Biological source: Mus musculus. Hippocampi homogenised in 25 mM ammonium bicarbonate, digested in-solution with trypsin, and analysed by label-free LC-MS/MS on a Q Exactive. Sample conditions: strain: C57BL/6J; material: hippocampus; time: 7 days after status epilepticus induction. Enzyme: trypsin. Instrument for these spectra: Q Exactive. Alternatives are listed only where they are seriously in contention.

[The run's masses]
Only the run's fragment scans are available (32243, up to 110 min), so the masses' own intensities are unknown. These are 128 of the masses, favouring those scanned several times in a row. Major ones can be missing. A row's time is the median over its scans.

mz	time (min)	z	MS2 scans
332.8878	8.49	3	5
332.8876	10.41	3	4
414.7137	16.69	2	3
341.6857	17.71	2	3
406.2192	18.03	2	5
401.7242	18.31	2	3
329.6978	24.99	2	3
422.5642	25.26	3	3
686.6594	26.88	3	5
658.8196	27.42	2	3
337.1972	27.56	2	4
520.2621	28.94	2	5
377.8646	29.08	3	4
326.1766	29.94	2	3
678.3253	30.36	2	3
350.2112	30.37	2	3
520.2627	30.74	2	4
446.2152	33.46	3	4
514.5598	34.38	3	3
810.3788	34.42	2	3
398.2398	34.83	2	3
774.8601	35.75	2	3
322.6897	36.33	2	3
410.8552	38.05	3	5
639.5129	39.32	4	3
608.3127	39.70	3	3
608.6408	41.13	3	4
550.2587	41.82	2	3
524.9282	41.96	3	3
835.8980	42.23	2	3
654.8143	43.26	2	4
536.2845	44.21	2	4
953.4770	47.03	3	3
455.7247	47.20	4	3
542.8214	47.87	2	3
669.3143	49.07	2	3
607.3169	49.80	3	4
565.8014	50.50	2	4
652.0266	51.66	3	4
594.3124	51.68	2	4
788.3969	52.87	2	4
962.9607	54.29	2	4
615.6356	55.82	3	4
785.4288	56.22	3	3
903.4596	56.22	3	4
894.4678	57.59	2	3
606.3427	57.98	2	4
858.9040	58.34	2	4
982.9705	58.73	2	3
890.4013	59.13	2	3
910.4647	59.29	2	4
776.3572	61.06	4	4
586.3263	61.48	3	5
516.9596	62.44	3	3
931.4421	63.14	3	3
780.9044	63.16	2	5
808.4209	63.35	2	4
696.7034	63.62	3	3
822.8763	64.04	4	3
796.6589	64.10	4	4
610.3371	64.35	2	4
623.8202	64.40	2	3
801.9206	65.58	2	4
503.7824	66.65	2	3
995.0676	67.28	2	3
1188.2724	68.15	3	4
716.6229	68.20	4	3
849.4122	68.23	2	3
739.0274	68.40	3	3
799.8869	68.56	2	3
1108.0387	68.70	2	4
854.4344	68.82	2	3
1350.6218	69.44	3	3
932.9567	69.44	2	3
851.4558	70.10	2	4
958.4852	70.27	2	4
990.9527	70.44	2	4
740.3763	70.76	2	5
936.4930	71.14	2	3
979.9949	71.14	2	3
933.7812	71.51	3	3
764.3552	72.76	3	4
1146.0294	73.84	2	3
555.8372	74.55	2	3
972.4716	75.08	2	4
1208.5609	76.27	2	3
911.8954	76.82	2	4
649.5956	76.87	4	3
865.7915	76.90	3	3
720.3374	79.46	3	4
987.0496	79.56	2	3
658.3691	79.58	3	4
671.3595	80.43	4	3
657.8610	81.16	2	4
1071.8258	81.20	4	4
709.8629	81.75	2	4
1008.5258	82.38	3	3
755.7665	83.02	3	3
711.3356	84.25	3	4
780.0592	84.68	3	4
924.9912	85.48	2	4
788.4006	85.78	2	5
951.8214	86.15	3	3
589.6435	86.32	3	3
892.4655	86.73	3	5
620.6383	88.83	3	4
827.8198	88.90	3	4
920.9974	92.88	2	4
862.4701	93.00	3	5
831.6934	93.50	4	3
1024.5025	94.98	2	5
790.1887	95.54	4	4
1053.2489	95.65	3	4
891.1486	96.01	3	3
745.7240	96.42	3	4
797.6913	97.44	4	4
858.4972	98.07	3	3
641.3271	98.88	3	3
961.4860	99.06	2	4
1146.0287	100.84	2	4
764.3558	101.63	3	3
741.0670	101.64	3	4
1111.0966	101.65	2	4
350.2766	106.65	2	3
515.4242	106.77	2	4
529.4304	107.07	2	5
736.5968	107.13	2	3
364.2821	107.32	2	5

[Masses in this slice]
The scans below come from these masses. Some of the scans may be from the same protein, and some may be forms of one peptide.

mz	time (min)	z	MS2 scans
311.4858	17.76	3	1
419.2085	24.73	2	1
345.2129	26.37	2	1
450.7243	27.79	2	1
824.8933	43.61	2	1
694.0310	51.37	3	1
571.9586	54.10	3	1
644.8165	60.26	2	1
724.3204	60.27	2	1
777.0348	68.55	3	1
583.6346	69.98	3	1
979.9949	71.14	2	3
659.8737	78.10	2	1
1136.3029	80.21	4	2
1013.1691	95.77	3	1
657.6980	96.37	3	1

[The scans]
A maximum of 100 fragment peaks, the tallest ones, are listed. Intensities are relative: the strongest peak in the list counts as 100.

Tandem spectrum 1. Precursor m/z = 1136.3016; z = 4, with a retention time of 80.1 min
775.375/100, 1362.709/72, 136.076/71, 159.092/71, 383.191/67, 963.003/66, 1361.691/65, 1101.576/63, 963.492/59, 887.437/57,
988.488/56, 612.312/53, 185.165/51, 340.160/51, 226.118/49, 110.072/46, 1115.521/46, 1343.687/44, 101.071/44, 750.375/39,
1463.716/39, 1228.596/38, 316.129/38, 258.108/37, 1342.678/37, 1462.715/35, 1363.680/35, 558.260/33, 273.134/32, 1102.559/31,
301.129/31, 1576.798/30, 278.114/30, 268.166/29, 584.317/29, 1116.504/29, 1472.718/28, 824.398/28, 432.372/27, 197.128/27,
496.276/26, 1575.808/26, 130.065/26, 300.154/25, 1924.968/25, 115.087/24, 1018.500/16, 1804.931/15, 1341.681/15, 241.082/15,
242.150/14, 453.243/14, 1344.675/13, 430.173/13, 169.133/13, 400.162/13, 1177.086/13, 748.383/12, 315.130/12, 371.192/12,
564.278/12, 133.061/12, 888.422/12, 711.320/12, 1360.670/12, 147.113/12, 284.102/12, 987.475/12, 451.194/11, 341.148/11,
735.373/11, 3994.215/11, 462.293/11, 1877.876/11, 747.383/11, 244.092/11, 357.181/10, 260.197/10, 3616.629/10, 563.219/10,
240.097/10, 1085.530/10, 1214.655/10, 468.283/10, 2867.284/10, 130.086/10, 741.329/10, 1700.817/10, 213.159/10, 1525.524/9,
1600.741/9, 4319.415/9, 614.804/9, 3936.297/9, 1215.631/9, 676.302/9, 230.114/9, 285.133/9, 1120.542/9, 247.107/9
Peak identities:
m/z 101.071: imm(Q)
m/z 110.072: imm(H)
m/z 130.086: y1-NH3
m/z 136.076: imm(Y)
m/z 147.113: y1
m/z 159.092: imm(W)
m/z 185.165: a2
m/z 213.159: b2
m/z 226.118: int. QP
m/z 230.114: int. QT
m/z 240.097: int. QE-H2O
m/z 242.150: int. LQ
m/z 244.092: int. NE
m/z 258.108: int. QE
m/z 260.197: y2
m/z 273.134: int. HY-CO
m/z 278.114: int. YN
m/z 285.133: int. FH
m/z 300.154: int. LAD
m/z 301.129: int. HY
m/z 315.130: int. ADQ
m/z 316.129: int. WE
m/z 340.160: int. PQN
m/z 371.192: int. LQE
m/z 400.162: int. DFH
m/z 430.173: int. NWE
m/z 453.243: int. PQNL
m/z 462.293: y4
m/z 558.260: b9^2
m/z 563.219: int. DFHY
m/z 584.317: a5
m/z 612.312: b5
m/z 614.804: b10^2
m/z 735.373: b12^2
m/z 747.383: a6
m/z 750.375: y6
m/z 775.375: b6
m/z 887.437: y7
m/z 963.003: y16^2
m/z 988.488: y8
m/z 1018.500: y17-NH3^2
m/z 1101.576: y9
m/z 1115.521: b9
m/z 1214.655: y10
m/z 1228.596: b10
m/z 1341.681: b11
m/z 1343.687: y11
m/z 1463.716: y24-H2O^2
m/z 1924.968: y16
Peptide matches: {"VIDFHYPNELLQEYNWELADQPQNLEEILTHC[+57.0215]QTTLK": "99%"}
From: Glutamate decarboxylase 2 (Gad2, P48320)

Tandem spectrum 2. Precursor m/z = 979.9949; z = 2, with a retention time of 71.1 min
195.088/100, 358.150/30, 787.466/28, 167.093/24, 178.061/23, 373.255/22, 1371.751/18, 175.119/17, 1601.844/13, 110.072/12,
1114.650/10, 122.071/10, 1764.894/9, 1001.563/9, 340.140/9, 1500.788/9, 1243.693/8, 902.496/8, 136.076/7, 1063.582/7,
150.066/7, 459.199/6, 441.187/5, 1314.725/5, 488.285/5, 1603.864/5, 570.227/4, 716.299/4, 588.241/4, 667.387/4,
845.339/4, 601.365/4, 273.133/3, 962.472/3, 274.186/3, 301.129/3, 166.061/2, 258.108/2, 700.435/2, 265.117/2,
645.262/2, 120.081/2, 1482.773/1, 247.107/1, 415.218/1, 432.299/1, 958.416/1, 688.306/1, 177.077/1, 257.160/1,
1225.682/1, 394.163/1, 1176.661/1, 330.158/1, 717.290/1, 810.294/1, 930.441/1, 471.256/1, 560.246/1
Peak identities:
m/z 110.072: imm(H)
m/z 136.076: imm(Y)
m/z 167.093: a2
m/z 175.119: y1
m/z 177.077: b2-H2O
m/z 195.088: b2
m/z 247.107: int. YT-H2O
m/z 257.160: y2-NH3
m/z 258.108: int. EGA
m/z 265.117: int. YT
m/z 273.133: int. HY-CO
m/z 274.186: y2
m/z 301.129: int. HY
m/z 330.158: a3
m/z 340.140: b3-H2O
m/z 358.150: b3
m/z 373.255: y3
m/z 394.163: int. YTE
m/z 415.218: int. LVDS
m/z 441.187: b4-H2O
m/z 459.199: b4
m/z 471.256: y4-NH3
m/z 488.285: y4
m/z 560.246: a5
m/z 570.227: b5-H2O
m/z 588.241: b5
m/z 601.365: y5
m/z 645.262: b6
m/z 688.306: a7
m/z 700.435: y6
m/z 716.299: b7
m/z 787.466: y7
m/z 845.339: b8
m/z 902.496: y8
m/z 1001.563: y9
m/z 1114.650: y10
m/z 1225.682: y11-H2O
m/z 1243.693: y11
m/z 1314.725: y12
m/z 1371.751: y13
m/z 1482.773: y14-H2O
m/z 1500.788: y14
m/z 1601.844: y15
m/z 1764.894: y16
Peptide matches: {"GHYTEGAELVDSVLDVVR": "99%"}
From: Tubulin beta-4B chain (Tubb4b, P68372) (or a close relative)

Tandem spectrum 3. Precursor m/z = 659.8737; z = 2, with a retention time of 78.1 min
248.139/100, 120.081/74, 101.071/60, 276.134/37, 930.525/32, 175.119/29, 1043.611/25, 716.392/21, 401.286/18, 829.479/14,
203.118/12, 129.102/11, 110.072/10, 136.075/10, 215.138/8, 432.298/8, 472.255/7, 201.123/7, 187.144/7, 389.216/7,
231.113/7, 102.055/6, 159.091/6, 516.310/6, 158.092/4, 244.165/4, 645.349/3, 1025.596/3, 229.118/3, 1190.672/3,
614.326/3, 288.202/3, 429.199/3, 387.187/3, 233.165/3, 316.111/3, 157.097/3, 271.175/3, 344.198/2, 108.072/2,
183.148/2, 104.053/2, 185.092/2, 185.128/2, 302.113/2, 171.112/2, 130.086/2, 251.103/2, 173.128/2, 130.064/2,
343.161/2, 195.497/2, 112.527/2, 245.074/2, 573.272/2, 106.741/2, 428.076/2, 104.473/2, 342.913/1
Peak identities:
m/z 104.053: imm(M)
m/z 110.072: imm(H)
m/z 120.081: imm(F)
m/z 158.092: y1-NH3
m/z 175.119: y1
m/z 187.144: int. LT-CO
m/z 215.138: int. LT
m/z 248.139: a2
m/z 276.134: b2
m/z 389.216: b3
m/z 716.392: y5
m/z 930.525: y7
m/z 1025.596: y8-H2O
m/z 1043.611: y8
Peptide matches: {"M[+15.9949]KLLTTRHFR": "90%"}
From: Serine protease inhibitor A3K (Serpina3k, P07759)

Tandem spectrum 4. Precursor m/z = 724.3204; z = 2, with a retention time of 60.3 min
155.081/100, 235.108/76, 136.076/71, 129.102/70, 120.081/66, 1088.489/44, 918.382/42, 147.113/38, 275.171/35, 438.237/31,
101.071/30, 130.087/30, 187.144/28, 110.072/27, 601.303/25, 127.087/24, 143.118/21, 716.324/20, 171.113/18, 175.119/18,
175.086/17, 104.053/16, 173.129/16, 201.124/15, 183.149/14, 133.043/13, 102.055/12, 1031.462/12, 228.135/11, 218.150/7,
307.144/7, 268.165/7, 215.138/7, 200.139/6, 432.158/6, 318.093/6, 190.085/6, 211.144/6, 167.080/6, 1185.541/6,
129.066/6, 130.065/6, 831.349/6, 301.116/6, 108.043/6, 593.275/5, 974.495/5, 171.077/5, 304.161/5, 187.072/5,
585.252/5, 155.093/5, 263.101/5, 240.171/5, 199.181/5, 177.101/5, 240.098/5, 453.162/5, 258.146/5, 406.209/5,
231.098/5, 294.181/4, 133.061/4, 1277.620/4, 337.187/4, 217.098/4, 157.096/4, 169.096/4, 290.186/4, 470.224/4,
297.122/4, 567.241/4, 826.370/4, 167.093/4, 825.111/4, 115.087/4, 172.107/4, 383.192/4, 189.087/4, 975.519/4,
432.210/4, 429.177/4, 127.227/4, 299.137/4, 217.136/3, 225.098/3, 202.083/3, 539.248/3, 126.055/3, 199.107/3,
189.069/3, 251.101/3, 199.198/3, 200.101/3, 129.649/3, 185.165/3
Peak identities:
m/z 101.071: int. GA-CO
m/z 120.081: imm(F)
m/z 127.087: int. PG-CO
m/z 129.066: int. GA
m/z 129.102: y1-H2O
m/z 130.087: y1-NH3
m/z 136.076: imm(Y)
m/z 143.118: int. GL-CO
m/z 147.113: y1
m/z 155.081: int. PG
m/z 171.113: int. GL
m/z 200.139: y2-H2O
m/z 201.124: y2-NH3
m/z 218.150: y2
m/z 235.108: a2
m/z 258.146: y3-NH3
m/z 263.101: b2
m/z 268.165: int. PGL
m/z 275.171: y3
m/z 318.093: int. SDD
m/z 438.237: y4
m/z 470.224: int. PGLSD
m/z 585.252: int. PGLSDD
m/z 593.275: y11^2
m/z 601.303: y5
m/z 716.324: y6
m/z 831.349: y7
m/z 918.382: y8
m/z 1031.462: y9
m/z 1088.489: y10
m/z 1185.541: y11
Peptide matches: {"DFPGLSDDYYGAK": "99%"}
From: Disks large homolog 3 (Dlg3, P70175)

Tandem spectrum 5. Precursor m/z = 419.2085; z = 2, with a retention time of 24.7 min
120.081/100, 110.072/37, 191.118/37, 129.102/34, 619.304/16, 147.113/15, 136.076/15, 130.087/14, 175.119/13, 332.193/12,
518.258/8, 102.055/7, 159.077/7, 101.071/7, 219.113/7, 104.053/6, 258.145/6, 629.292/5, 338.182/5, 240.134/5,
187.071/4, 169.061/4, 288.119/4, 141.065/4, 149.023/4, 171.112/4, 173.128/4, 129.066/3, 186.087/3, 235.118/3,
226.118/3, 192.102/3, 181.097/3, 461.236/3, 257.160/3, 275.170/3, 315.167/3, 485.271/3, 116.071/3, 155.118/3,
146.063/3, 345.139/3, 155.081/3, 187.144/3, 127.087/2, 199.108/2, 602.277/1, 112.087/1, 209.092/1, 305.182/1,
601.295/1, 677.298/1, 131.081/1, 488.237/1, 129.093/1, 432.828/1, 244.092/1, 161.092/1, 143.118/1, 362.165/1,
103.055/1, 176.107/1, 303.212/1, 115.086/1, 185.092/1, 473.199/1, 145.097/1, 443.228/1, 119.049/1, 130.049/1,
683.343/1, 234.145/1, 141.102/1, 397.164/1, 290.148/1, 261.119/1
Peak identities:
m/z 101.071: imm(Q)
m/z 102.055: imm(E)
m/z 120.081: imm(F)
m/z 129.102: y1-H2O
m/z 130.087: y1-NH3
m/z 131.081: int. TG-CO
m/z 141.065: int. TG-H2O
m/z 147.113: y1
m/z 159.077: int. TG
m/z 169.061: int. GE-H2O
m/z 186.087: int. GQ
m/z 187.071: int. GE
m/z 191.118: a2
m/z 219.113: b2
m/z 244.092: int. GEG
m/z 257.160: y2-H2O
m/z 258.145: y2-NH3
m/z 275.170: y2
m/z 288.119: int. TGE
m/z 315.167: y3-NH3
m/z 332.193: y3
m/z 345.139: int. TGEG
m/z 443.228: y4-H2O
m/z 461.236: y4
m/z 518.258: y5
m/z 601.295: y6-H2O
m/z 602.277: y6-NH3
m/z 619.304: y6
Peptide matches: {"AFTGEGQK": "99%"}
From: NSFL1 cofactor p47 (Nsfl1c, Q9CZ44)

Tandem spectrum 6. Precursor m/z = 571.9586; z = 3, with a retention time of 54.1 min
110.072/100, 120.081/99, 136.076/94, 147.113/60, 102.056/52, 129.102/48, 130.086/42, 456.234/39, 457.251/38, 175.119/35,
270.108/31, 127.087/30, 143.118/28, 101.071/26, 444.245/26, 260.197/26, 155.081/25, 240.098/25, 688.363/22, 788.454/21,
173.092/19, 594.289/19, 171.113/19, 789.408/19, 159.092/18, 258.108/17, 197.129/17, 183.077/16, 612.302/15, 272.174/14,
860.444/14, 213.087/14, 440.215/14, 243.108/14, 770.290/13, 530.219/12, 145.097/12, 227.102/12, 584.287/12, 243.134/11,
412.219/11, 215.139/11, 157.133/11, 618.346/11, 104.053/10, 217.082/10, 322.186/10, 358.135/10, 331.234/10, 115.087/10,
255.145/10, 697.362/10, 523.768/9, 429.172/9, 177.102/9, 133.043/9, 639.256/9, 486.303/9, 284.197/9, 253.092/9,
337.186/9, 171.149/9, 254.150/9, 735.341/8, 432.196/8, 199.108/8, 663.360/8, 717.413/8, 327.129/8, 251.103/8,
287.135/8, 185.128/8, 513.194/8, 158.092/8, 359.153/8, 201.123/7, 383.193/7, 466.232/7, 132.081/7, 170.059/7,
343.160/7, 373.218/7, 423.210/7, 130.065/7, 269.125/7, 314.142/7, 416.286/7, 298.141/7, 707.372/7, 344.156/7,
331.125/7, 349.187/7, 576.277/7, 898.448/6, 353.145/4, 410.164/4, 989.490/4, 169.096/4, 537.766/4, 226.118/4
Peak identities:
m/z 101.071: imm(Q)
m/z 102.056: imm(E)
m/z 127.087: a2
m/z 129.102: y1-H2O
m/z 130.086: y1-NH3
m/z 147.113: y1
m/z 155.081: b2
m/z 260.197: y2
m/z 270.108: b3
m/z 327.129: b4
m/z 331.125: int. TDN
m/z 331.234: y3
m/z 358.135: int. DNQ
m/z 383.193: int. PDGL
m/z 412.219: a5
m/z 429.172: int. DNQA
m/z 440.215: b5
m/z 594.289: b7-H2O
m/z 612.302: b7
m/z 688.363: y6
m/z 707.372: b8-H2O
m/z 789.408: y7
m/z 860.444: y8
m/z 989.490: y9
Peptide matches: {"GPDGLTALEATDNQAIK": "99%"}
From: Myotrophin (Mtpn, P62774)

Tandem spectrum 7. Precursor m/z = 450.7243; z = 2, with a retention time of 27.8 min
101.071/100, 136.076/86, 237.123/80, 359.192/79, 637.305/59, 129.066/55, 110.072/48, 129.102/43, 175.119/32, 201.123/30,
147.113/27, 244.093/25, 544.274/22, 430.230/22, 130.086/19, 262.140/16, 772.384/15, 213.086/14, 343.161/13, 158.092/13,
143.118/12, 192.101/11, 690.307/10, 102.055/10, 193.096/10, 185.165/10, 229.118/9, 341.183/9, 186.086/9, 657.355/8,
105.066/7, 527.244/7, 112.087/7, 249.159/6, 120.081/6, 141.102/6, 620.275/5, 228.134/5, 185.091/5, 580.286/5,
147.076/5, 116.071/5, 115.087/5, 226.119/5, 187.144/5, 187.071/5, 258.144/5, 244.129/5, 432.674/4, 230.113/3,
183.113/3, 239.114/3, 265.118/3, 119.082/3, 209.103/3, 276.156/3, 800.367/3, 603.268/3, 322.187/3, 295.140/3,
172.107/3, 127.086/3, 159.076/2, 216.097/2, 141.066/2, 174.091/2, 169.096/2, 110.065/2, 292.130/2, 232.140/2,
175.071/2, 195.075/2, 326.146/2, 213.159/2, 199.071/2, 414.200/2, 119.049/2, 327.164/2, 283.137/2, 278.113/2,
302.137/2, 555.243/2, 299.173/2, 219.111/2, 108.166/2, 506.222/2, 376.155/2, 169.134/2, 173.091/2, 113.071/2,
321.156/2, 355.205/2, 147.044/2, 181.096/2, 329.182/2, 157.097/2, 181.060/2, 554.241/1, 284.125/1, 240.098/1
Peak identities:
m/z 101.071: a2
m/z 129.066: b2
m/z 129.102: y1-H2O
m/z 130.086: y1-NH3
m/z 147.113: y1
m/z 216.097: a3
m/z 244.093: b3
m/z 244.129: y2-H2O
m/z 262.140: y2
m/z 284.125: int. APD
m/z 299.173: int. INA
m/z 329.182: y6^2
m/z 341.183: y3-H2O
m/z 343.161: int. DIN
m/z 359.192: y3
m/z 414.200: int. ADIN
m/z 430.230: y4
m/z 527.244: y5-NH3
m/z 544.274: y5
m/z 657.355: y6
m/z 772.384: y7
Peptide matches: {"GADINAPDK": "99%"}
From: Myotrophin (Mtpn, P62774)

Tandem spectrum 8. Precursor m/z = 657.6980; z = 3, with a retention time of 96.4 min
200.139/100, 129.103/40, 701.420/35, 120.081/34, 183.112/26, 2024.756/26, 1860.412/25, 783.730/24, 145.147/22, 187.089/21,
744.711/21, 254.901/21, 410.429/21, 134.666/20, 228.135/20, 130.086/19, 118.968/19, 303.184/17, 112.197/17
Peak identities:
m/z 129.103: y1-H2O
m/z 130.086: y1-NH3
m/z 200.139: a2
m/z 228.135: b2
m/z 701.420: y6
Peptide matches: {"NLLSTWDEVVLIAEQLK": "60%", "none of these": "40%"}
From: Tubulin-specific chaperone E (Tbce, Q8CIV8), if the peptide is right

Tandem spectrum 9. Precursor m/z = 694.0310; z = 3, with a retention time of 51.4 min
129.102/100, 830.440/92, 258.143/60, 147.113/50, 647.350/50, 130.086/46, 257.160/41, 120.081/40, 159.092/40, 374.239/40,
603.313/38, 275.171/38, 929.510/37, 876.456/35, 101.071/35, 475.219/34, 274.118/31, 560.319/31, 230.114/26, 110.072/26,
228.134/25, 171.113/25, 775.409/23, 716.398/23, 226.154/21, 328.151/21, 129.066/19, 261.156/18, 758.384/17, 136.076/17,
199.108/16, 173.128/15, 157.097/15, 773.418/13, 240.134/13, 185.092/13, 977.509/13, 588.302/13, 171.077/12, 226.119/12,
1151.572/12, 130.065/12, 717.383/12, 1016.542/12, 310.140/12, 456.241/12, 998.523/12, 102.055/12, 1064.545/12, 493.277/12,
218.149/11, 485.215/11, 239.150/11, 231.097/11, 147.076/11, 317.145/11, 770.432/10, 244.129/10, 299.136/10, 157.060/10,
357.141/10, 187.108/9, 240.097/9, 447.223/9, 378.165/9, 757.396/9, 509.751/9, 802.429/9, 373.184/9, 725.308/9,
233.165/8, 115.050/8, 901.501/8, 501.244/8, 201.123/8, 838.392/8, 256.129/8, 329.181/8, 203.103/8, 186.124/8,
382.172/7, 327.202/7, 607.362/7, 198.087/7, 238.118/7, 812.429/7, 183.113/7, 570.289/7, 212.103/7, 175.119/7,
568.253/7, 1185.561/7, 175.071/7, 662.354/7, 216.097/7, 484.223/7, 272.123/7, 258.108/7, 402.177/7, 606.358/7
Peak identities:
m/z 101.071: imm(Q)
m/z 102.055: imm(E)
m/z 115.050: int. GG
m/z 120.081: imm(F)
m/z 129.102: y1-H2O
m/z 130.086: y1-NH3
m/z 147.076: int. SS-CO
m/z 147.113: y1
m/z 157.060: int. SS-H2O
m/z 157.097: int. GV
m/z 159.092: imm(W)
m/z 171.113: int. IG
m/z 175.071: int. SS
m/z 185.092: int. TT-H2O
m/z 187.108: int. VS
m/z 198.087: int. QS-H2O
m/z 199.108: int. PT
m/z 203.103: int. TT
m/z 212.103: int. TQ-H2O
m/z 216.097: int. QS
m/z 226.119: int. GVS-H2O
m/z 226.154: b2
m/z 228.134: int. VQ
m/z 230.114: int. TQ
m/z 231.097: int. TE
m/z 244.129: int. GVS
m/z 257.160: y2-H2O
m/z 258.143: y2-NH3
m/z 274.118: int. SW
m/z 275.171: y2
m/z 299.136: int. TQS-H2O
m/z 310.140: int. PTE-H2O
m/z 317.145: int. TQS
m/z 327.202: b3
m/z 328.151: int. PTE
m/z 373.184: int. SWV
m/z 374.239: y3
m/z 378.165: int. TEF
m/z 402.177: int. QSW
m/z 447.223: int. EFIG
m/z 456.241: b4
m/z 475.219: int. PTEF
m/z 501.244: int. QSWV
m/z 560.319: y4
m/z 588.302: int. PTEFI
m/z 603.313: b5
m/z 647.350: y5
m/z 716.398: b6
m/z 757.396: y6-H2O
m/z 758.384: y6-NH3
m/z 773.418: b7
m/z 775.409: y6
m/z 812.429: b8-H2O
m/z 830.440: b8
m/z 876.456: y7
m/z 929.510: b9
m/z 977.509: y8
m/z 998.523: b10-H2O
m/z 1016.542: b10
m/z 1064.545: y9
m/z 1151.572: y10
Peptide matches: {"KPTEFIGGVSSTTQSWVQK": "99%"}
From: Band 4.1-like protein 3 (Epb41l3, Q9WV92)

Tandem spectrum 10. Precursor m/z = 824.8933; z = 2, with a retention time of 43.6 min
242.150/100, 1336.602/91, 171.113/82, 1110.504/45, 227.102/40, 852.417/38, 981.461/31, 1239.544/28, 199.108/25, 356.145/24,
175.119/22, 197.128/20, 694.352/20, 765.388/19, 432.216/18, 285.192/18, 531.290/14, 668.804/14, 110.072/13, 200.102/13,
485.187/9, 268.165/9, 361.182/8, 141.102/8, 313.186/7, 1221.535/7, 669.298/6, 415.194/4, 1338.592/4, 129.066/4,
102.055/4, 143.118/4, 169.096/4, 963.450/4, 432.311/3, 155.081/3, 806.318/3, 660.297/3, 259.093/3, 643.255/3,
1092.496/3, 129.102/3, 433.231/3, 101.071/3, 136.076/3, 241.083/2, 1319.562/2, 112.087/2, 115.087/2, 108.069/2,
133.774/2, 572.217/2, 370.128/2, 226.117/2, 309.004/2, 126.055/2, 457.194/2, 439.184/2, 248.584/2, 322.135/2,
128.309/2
Peak identities:
m/z 101.071: int. GA-CO
m/z 102.055: imm(E)
m/z 112.087: imm(R-NH3)
m/z 129.066: int. GA
m/z 136.076: imm(Y)
m/z 141.102: int. AP-CO
m/z 143.118: a2
m/z 169.096: int. AP
m/z 171.113: b2
m/z 175.119: y1
m/z 199.108: int. PE-CO
m/z 200.102: int. GAA
m/z 227.102: int. PE
m/z 241.083: int. EE-H2O
m/z 242.150: b3
m/z 259.093: int. EE
m/z 285.192: a4
m/z 313.186: b4
m/z 356.145: int. PEE
m/z 361.182: y3
m/z 415.194: y4-NH3
m/z 432.216: y4
m/z 485.187: int. PEEE
m/z 531.290: y5
m/z 572.217: int. PEEES
m/z 643.255: int. PEEESA
m/z 668.804: y12^2
m/z 694.352: y6
m/z 765.388: y7
m/z 852.417: y8
m/z 963.450: y9-H2O
m/z 981.461: y9
m/z 1092.496: y10-H2O
m/z 1110.504: y10
m/z 1221.535: y11-H2O
m/z 1239.544: y11
m/z 1319.562: y12-NH3
m/z 1336.602: y12
Peptide matches: {"LGAAPEEESAYVAGER": "99%"}
From: NSFL1 cofactor p47 (Nsfl1c, Q9CZ44)

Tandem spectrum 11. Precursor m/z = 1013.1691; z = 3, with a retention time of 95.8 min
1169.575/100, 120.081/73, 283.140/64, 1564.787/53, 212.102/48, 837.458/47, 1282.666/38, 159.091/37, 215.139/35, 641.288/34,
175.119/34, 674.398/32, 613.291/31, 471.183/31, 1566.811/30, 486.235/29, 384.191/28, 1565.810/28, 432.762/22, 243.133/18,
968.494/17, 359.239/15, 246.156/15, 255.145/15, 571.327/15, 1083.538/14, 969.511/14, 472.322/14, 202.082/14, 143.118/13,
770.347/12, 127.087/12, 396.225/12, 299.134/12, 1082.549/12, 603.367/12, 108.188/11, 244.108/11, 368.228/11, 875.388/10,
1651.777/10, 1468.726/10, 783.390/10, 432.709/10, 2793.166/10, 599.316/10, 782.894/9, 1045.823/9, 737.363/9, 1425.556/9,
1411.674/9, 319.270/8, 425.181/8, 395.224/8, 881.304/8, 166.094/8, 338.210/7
Peak identities:
m/z 120.081: imm(F)
m/z 159.091: imm(W)
m/z 175.119: y1
m/z 202.082: int. SN
m/z 212.102: int. PGG
m/z 215.139: a2
m/z 243.133: b2
m/z 244.108: int. GW
m/z 246.156: y2
m/z 283.140: int. PGGA
m/z 299.134: int. PGGS
m/z 338.210: b3-H2O
m/z 359.239: y3
m/z 395.224: b4-H2O
m/z 396.225: int. PGGAI
m/z 471.183: int. PGGSGD
m/z 472.322: y4
m/z 599.316: b5
m/z 603.367: y5
m/z 674.398: y6
m/z 782.894: y15^2
m/z 783.390: y15^2 isotope
m/z 837.458: y7
m/z 968.494: y8
m/z 1082.549: y9
m/z 1169.575: y10
m/z 1282.666: y11
m/z 1564.787: y15
Peptide matches: {"EIIGWPGGSGDGIFSPGGAISNMYAMLIAR": "90%"}
From: Glutamate decarboxylase 2 (Gad2, P48320)

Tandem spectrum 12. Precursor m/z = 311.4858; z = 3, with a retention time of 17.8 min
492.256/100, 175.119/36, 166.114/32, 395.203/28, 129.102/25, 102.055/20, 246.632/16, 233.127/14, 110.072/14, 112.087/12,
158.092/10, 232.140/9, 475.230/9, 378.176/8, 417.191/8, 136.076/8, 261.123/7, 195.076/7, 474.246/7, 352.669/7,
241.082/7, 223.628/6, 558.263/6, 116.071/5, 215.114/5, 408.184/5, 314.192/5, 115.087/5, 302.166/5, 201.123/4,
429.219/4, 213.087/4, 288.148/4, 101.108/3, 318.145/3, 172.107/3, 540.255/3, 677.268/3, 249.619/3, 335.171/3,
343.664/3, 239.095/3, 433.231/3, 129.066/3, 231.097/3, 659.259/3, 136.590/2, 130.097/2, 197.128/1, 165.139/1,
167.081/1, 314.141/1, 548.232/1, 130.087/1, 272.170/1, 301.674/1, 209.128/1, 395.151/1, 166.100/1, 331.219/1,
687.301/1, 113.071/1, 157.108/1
Peak identities:
m/z 102.055: imm(E)
m/z 112.087: imm(R-NH3)
m/z 157.108: y1-H2O
m/z 158.092: y1-NH3
m/z 166.114: y2^2
m/z 175.119: y1
m/z 201.123: a2
m/z 215.114: y3-NH3^2
m/z 223.628: y3^2
m/z 288.148: y4^2
m/z 314.192: y2-NH3
m/z 331.219: y2
m/z 343.664: y5-H2O^2
m/z 352.669: y5^2
m/z 408.184: y6-H2O^2
m/z 417.191: y6^2
m/z 429.219: y3-NH3
m/z 558.263: y4-NH3
m/z 687.301: y5-NH3
Peptide matches: {"VEEEDRR": "99%"}
From: Band 4.1-like protein 3 (Epb41l3, Q9WV92)

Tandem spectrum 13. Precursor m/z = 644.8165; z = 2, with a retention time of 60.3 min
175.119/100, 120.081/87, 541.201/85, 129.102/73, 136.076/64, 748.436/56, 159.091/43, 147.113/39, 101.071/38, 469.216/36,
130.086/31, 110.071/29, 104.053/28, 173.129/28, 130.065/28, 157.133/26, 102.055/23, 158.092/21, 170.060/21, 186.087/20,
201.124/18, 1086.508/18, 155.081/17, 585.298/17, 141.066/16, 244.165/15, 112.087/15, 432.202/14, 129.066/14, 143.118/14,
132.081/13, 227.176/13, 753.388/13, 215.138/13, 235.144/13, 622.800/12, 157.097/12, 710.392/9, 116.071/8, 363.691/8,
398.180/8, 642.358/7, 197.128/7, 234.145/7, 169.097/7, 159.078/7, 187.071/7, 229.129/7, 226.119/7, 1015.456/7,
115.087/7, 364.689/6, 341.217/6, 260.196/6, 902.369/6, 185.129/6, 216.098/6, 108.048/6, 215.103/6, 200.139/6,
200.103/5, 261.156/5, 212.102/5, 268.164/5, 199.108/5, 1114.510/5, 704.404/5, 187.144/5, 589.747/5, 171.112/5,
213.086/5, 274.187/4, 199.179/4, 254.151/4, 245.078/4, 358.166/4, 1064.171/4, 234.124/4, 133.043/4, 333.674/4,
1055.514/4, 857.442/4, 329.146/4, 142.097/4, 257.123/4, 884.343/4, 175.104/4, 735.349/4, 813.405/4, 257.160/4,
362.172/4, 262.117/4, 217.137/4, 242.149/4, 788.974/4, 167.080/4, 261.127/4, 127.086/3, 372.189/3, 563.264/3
Peak identities:
m/z 101.071: a2
m/z 112.087: imm(R-NH3)
m/z 120.081: imm(F)
m/z 129.066: b2
m/z 136.076: imm(Y)
m/z 158.092: a3
m/z 175.119: y1
m/z 186.087: b3
m/z 229.129: a4
m/z 257.123: b4
m/z 257.160: y2-NH3
m/z 274.187: y2
m/z 362.172: int. PYT
m/z 541.201: b6
m/z 748.436: y6
m/z 902.369: b9
m/z 1015.456: b10
m/z 1114.510: b11
Peptide matches: {"AGGAFDPYTLVR with a sodium ion in place of a proton (+21.982 Da) (unlocalised)": "90%"}
From: Synaptogyrin-1 (Syngr1, O55100)

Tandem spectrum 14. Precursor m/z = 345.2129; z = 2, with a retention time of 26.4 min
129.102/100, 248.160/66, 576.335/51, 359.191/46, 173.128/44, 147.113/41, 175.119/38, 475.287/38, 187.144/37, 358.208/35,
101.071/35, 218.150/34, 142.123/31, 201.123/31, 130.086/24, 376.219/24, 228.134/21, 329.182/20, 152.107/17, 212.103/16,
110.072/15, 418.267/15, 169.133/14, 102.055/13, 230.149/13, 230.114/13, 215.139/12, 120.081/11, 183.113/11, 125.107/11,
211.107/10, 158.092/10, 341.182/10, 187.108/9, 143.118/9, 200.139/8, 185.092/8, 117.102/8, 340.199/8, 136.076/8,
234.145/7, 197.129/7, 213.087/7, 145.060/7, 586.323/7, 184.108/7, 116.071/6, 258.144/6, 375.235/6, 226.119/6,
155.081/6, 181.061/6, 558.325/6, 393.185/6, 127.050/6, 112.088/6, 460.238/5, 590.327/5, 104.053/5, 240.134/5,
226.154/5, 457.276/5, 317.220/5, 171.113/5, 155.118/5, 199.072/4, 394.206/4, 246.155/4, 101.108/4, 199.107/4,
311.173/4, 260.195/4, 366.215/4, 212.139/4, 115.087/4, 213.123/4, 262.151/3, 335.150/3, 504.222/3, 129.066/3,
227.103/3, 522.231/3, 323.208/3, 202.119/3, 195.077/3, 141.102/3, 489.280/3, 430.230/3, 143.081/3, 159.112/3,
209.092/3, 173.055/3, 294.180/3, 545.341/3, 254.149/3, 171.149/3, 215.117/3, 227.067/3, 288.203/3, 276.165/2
Peak identities:
m/z 101.108: imm(K)
m/z 129.102: y1-H2O
m/z 130.086: y1-NH3
m/z 147.113: y1
m/z 187.144: a2
m/z 197.129: b2-H2O
m/z 201.123: y4-NH3^2
m/z 215.139: b2
m/z 240.134: int. LGS-H2O
m/z 254.149: b3-H2O
m/z 258.144: int. LGS
m/z 260.195: y2
m/z 329.182: int. LGSA
m/z 341.182: b4-H2O
m/z 359.191: b4
m/z 418.267: y4
m/z 430.230: b5
m/z 457.276: y5-H2O
m/z 475.287: y5
Peptide matches: {"TLGSALK": "35%", "LSASALK": "25%", "LSAGTLK": "20%", "LTGSALK": "10%"}
From: Tripartite motif-containing protein 29 (Trim29, Q8R2Q0), if the peptide is right

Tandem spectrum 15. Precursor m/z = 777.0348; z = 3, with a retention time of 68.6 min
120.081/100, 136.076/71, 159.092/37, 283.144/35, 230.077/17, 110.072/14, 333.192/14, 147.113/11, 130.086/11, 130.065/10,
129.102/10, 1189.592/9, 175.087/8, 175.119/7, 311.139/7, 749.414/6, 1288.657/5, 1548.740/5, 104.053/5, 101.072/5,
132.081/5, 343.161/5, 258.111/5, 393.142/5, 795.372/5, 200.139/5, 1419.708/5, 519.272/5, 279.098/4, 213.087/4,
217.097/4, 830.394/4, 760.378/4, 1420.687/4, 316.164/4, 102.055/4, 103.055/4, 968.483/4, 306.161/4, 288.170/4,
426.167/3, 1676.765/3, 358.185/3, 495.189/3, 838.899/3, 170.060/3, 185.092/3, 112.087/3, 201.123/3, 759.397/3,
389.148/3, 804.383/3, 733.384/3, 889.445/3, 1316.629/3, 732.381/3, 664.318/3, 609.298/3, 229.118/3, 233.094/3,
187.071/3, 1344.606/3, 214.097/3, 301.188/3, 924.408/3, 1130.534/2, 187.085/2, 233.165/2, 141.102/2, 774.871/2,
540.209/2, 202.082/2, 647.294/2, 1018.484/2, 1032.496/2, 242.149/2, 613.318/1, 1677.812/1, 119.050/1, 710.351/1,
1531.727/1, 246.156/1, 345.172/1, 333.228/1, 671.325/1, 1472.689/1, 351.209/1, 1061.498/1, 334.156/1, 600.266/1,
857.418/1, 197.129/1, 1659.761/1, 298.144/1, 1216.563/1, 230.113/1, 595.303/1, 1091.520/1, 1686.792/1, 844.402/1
Peak identities:
m/z 101.072: imm(Q)
m/z 102.055: imm(E)
m/z 104.053: imm(M)
m/z 112.087: imm(R-NH3)
m/z 120.081: imm(F)
m/z 129.102: y1-H2O
m/z 130.086: y1-NH3
m/z 136.076: imm(Y)
m/z 147.113: y1
m/z 159.092: imm(W)
m/z 202.082: int. DN-CO
m/z 230.077: int. DN
m/z 230.113: int. QE-CO
m/z 242.149: int. IQ
m/z 258.111: int. QE
m/z 279.098: int. YD
m/z 283.144: a2
m/z 311.139: b2
m/z 316.164: y2-NH3
m/z 333.192: y2
m/z 343.161: int. DNI
m/z 389.148: int. QEM
m/z 393.142: int. YDN
m/z 426.167: b3
m/z 519.272: y3
m/z 540.209: b4
m/z 595.303: y9^2
m/z 710.351: y11^2
m/z 774.871: y12^2
m/z 830.394: y13-NH3^2
m/z 838.899: y13^2
m/z 889.445: y6
m/z 1091.520: y17^2
m/z 1189.592: y9
m/z 1288.657: y10
m/z 1419.708: y11
m/z 1531.727: y12-NH3
m/z 1548.740: y12
m/z 1659.761: y13-NH3
Peptide matches: {"FYDNIQEMVGSRPC[+57.0215]IWWK": "99%"}
From: Sodium- and chloride-dependent GABA transporter 1 (Slc6a1, P31648)

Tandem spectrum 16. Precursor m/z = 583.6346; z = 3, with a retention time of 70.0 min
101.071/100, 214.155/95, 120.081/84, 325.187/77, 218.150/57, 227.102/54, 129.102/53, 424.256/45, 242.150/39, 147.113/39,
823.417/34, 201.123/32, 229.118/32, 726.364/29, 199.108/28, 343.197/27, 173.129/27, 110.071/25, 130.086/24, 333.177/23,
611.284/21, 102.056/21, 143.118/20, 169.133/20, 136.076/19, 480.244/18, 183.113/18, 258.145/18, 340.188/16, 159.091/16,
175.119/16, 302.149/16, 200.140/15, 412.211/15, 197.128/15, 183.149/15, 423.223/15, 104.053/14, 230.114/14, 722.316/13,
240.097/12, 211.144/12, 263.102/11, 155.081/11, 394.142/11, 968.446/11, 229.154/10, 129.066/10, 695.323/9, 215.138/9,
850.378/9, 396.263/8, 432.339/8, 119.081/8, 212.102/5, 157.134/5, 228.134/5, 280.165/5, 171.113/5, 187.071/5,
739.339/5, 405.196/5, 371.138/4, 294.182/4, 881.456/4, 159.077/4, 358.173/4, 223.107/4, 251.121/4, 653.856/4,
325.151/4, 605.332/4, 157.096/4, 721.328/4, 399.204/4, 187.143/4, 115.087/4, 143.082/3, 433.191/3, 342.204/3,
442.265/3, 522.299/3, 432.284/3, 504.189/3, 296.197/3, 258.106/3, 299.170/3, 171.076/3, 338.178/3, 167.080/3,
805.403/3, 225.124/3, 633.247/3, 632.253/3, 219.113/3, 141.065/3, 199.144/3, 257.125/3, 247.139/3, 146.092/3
Peak identities:
m/z 101.071: a1
m/z 102.056: imm(E)
m/z 104.053: imm(M)
m/z 120.081: imm(F)
m/z 129.066: b1
m/z 129.102: y1-H2O
m/z 130.086: y1-NH3
m/z 147.113: y1
m/z 159.077: int. DA-CO
m/z 169.133: int. VP-CO
m/z 187.071: int. DA
m/z 187.143: int. LT-CO
m/z 197.128: int. VP
m/z 199.108: int. PE-CO
m/z 200.140: y2-H2O
m/z 201.123: y2-NH3
m/z 212.102: int. TQ-H2O
m/z 214.155: a2
m/z 215.138: int. LT
m/z 218.150: y2
m/z 227.102: int. PE
m/z 230.114: int. TQ
m/z 242.150: b2
m/z 257.125: int. QQ
m/z 263.102: int. FD
m/z 325.187: b3-H2O
m/z 333.177: y3
m/z 340.188: int. PEL
m/z 343.197: b3
m/z 358.173: int. TQQ
m/z 394.142: int. MFD
m/z 424.256: b4-H2O
m/z 442.265: b4
m/z 480.244: y4
m/z 611.284: y5
m/z 721.328: y6-H2O
m/z 722.316: y6-NH3
m/z 739.339: y6
m/z 850.378: y7-NH3
m/z 968.446: y8
Peptide matches: {"[+57.0215]-ALTVPELTQQMFDAK": "90%"}
From: Tubulin beta-4B chain (Tubb4b, P68372) (or a close relative)

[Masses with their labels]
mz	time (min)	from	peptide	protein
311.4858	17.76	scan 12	VEEEDRR	Epb41l3
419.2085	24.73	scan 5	AFTGEGQK	Nsfl1c
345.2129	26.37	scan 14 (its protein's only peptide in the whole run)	TLGSALK (only a guess)	Trim29, if the peptide is right (rests on one peptide)
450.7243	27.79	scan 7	GADINAPDK	Mtpn
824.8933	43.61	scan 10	LGAAPEEESAYVAGER	Nsfl1c
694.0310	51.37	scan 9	KPTEFIGGVSSTTQSWVQK	Epb41l3
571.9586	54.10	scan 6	GPDGLTALEATDNQAIK	Mtpn
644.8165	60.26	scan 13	AGGAFDPYTLVR + a sodium ion in place of a proton (+21.982 Da) (site open)	Syngr1
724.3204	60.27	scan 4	DFPGLSDDYYGAK	Dlg3
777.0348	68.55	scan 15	FYDNIQEMVGSRPC[+57.0215]IWWK	Slc6a1
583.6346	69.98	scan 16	[+57.0215]-ALTVPELTQQMFDAK	Tubb4b (or a close relative)
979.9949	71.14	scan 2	GHYTEGAELVDSVLDVVR	Tubb4b (or a close relative)
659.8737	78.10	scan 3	M[+15.9949]KLLTTRHFR	Serpina3k
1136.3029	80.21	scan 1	VIDFHYPNELLQEYNWELADQPQNLEEILTHC[+57.0215]QTTLK	Gad2
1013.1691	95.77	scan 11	EIIGWPGGSGDGIFSPGGAISNMYAMLIAR	Gad2
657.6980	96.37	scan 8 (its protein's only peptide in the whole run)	NLLSTWDEVVLIAEQLK (uncertain)	Tbce, if the peptide is right (rests on one peptide)

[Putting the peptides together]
- Scans 1 and 11: 2 peptides of Glutamate decarboxylase 2 (Gad2, P48320). These scans cover residues 132-168 and 226-255 of its 585 residues.
- Scans 2 and 16: 2 peptides of Tubulin beta-4B chain (Tubb4b, P68372). These scans cover residues 104-121 and 283-297 of its 445 residues. Each could also come from a close relative.
- Scans 5 and 10: 2 peptides of NSFL1 cofactor p47 (Nsfl1c, Q9CZ44). These scans cover residues 157-172 and 252-259 of its 370 residues.
- Scans 6 and 7: 2 peptides of Myotrophin (Mtpn, P62774). These scans cover residues 58-66 and 98-114 of its 118 residues.
- Scans 9 and 12: 2 peptides of Band 4.1-like protein 3 (Epb41l3, Q9WV92). These scans cover residues 505-511 and 646-664 of its 929 residues.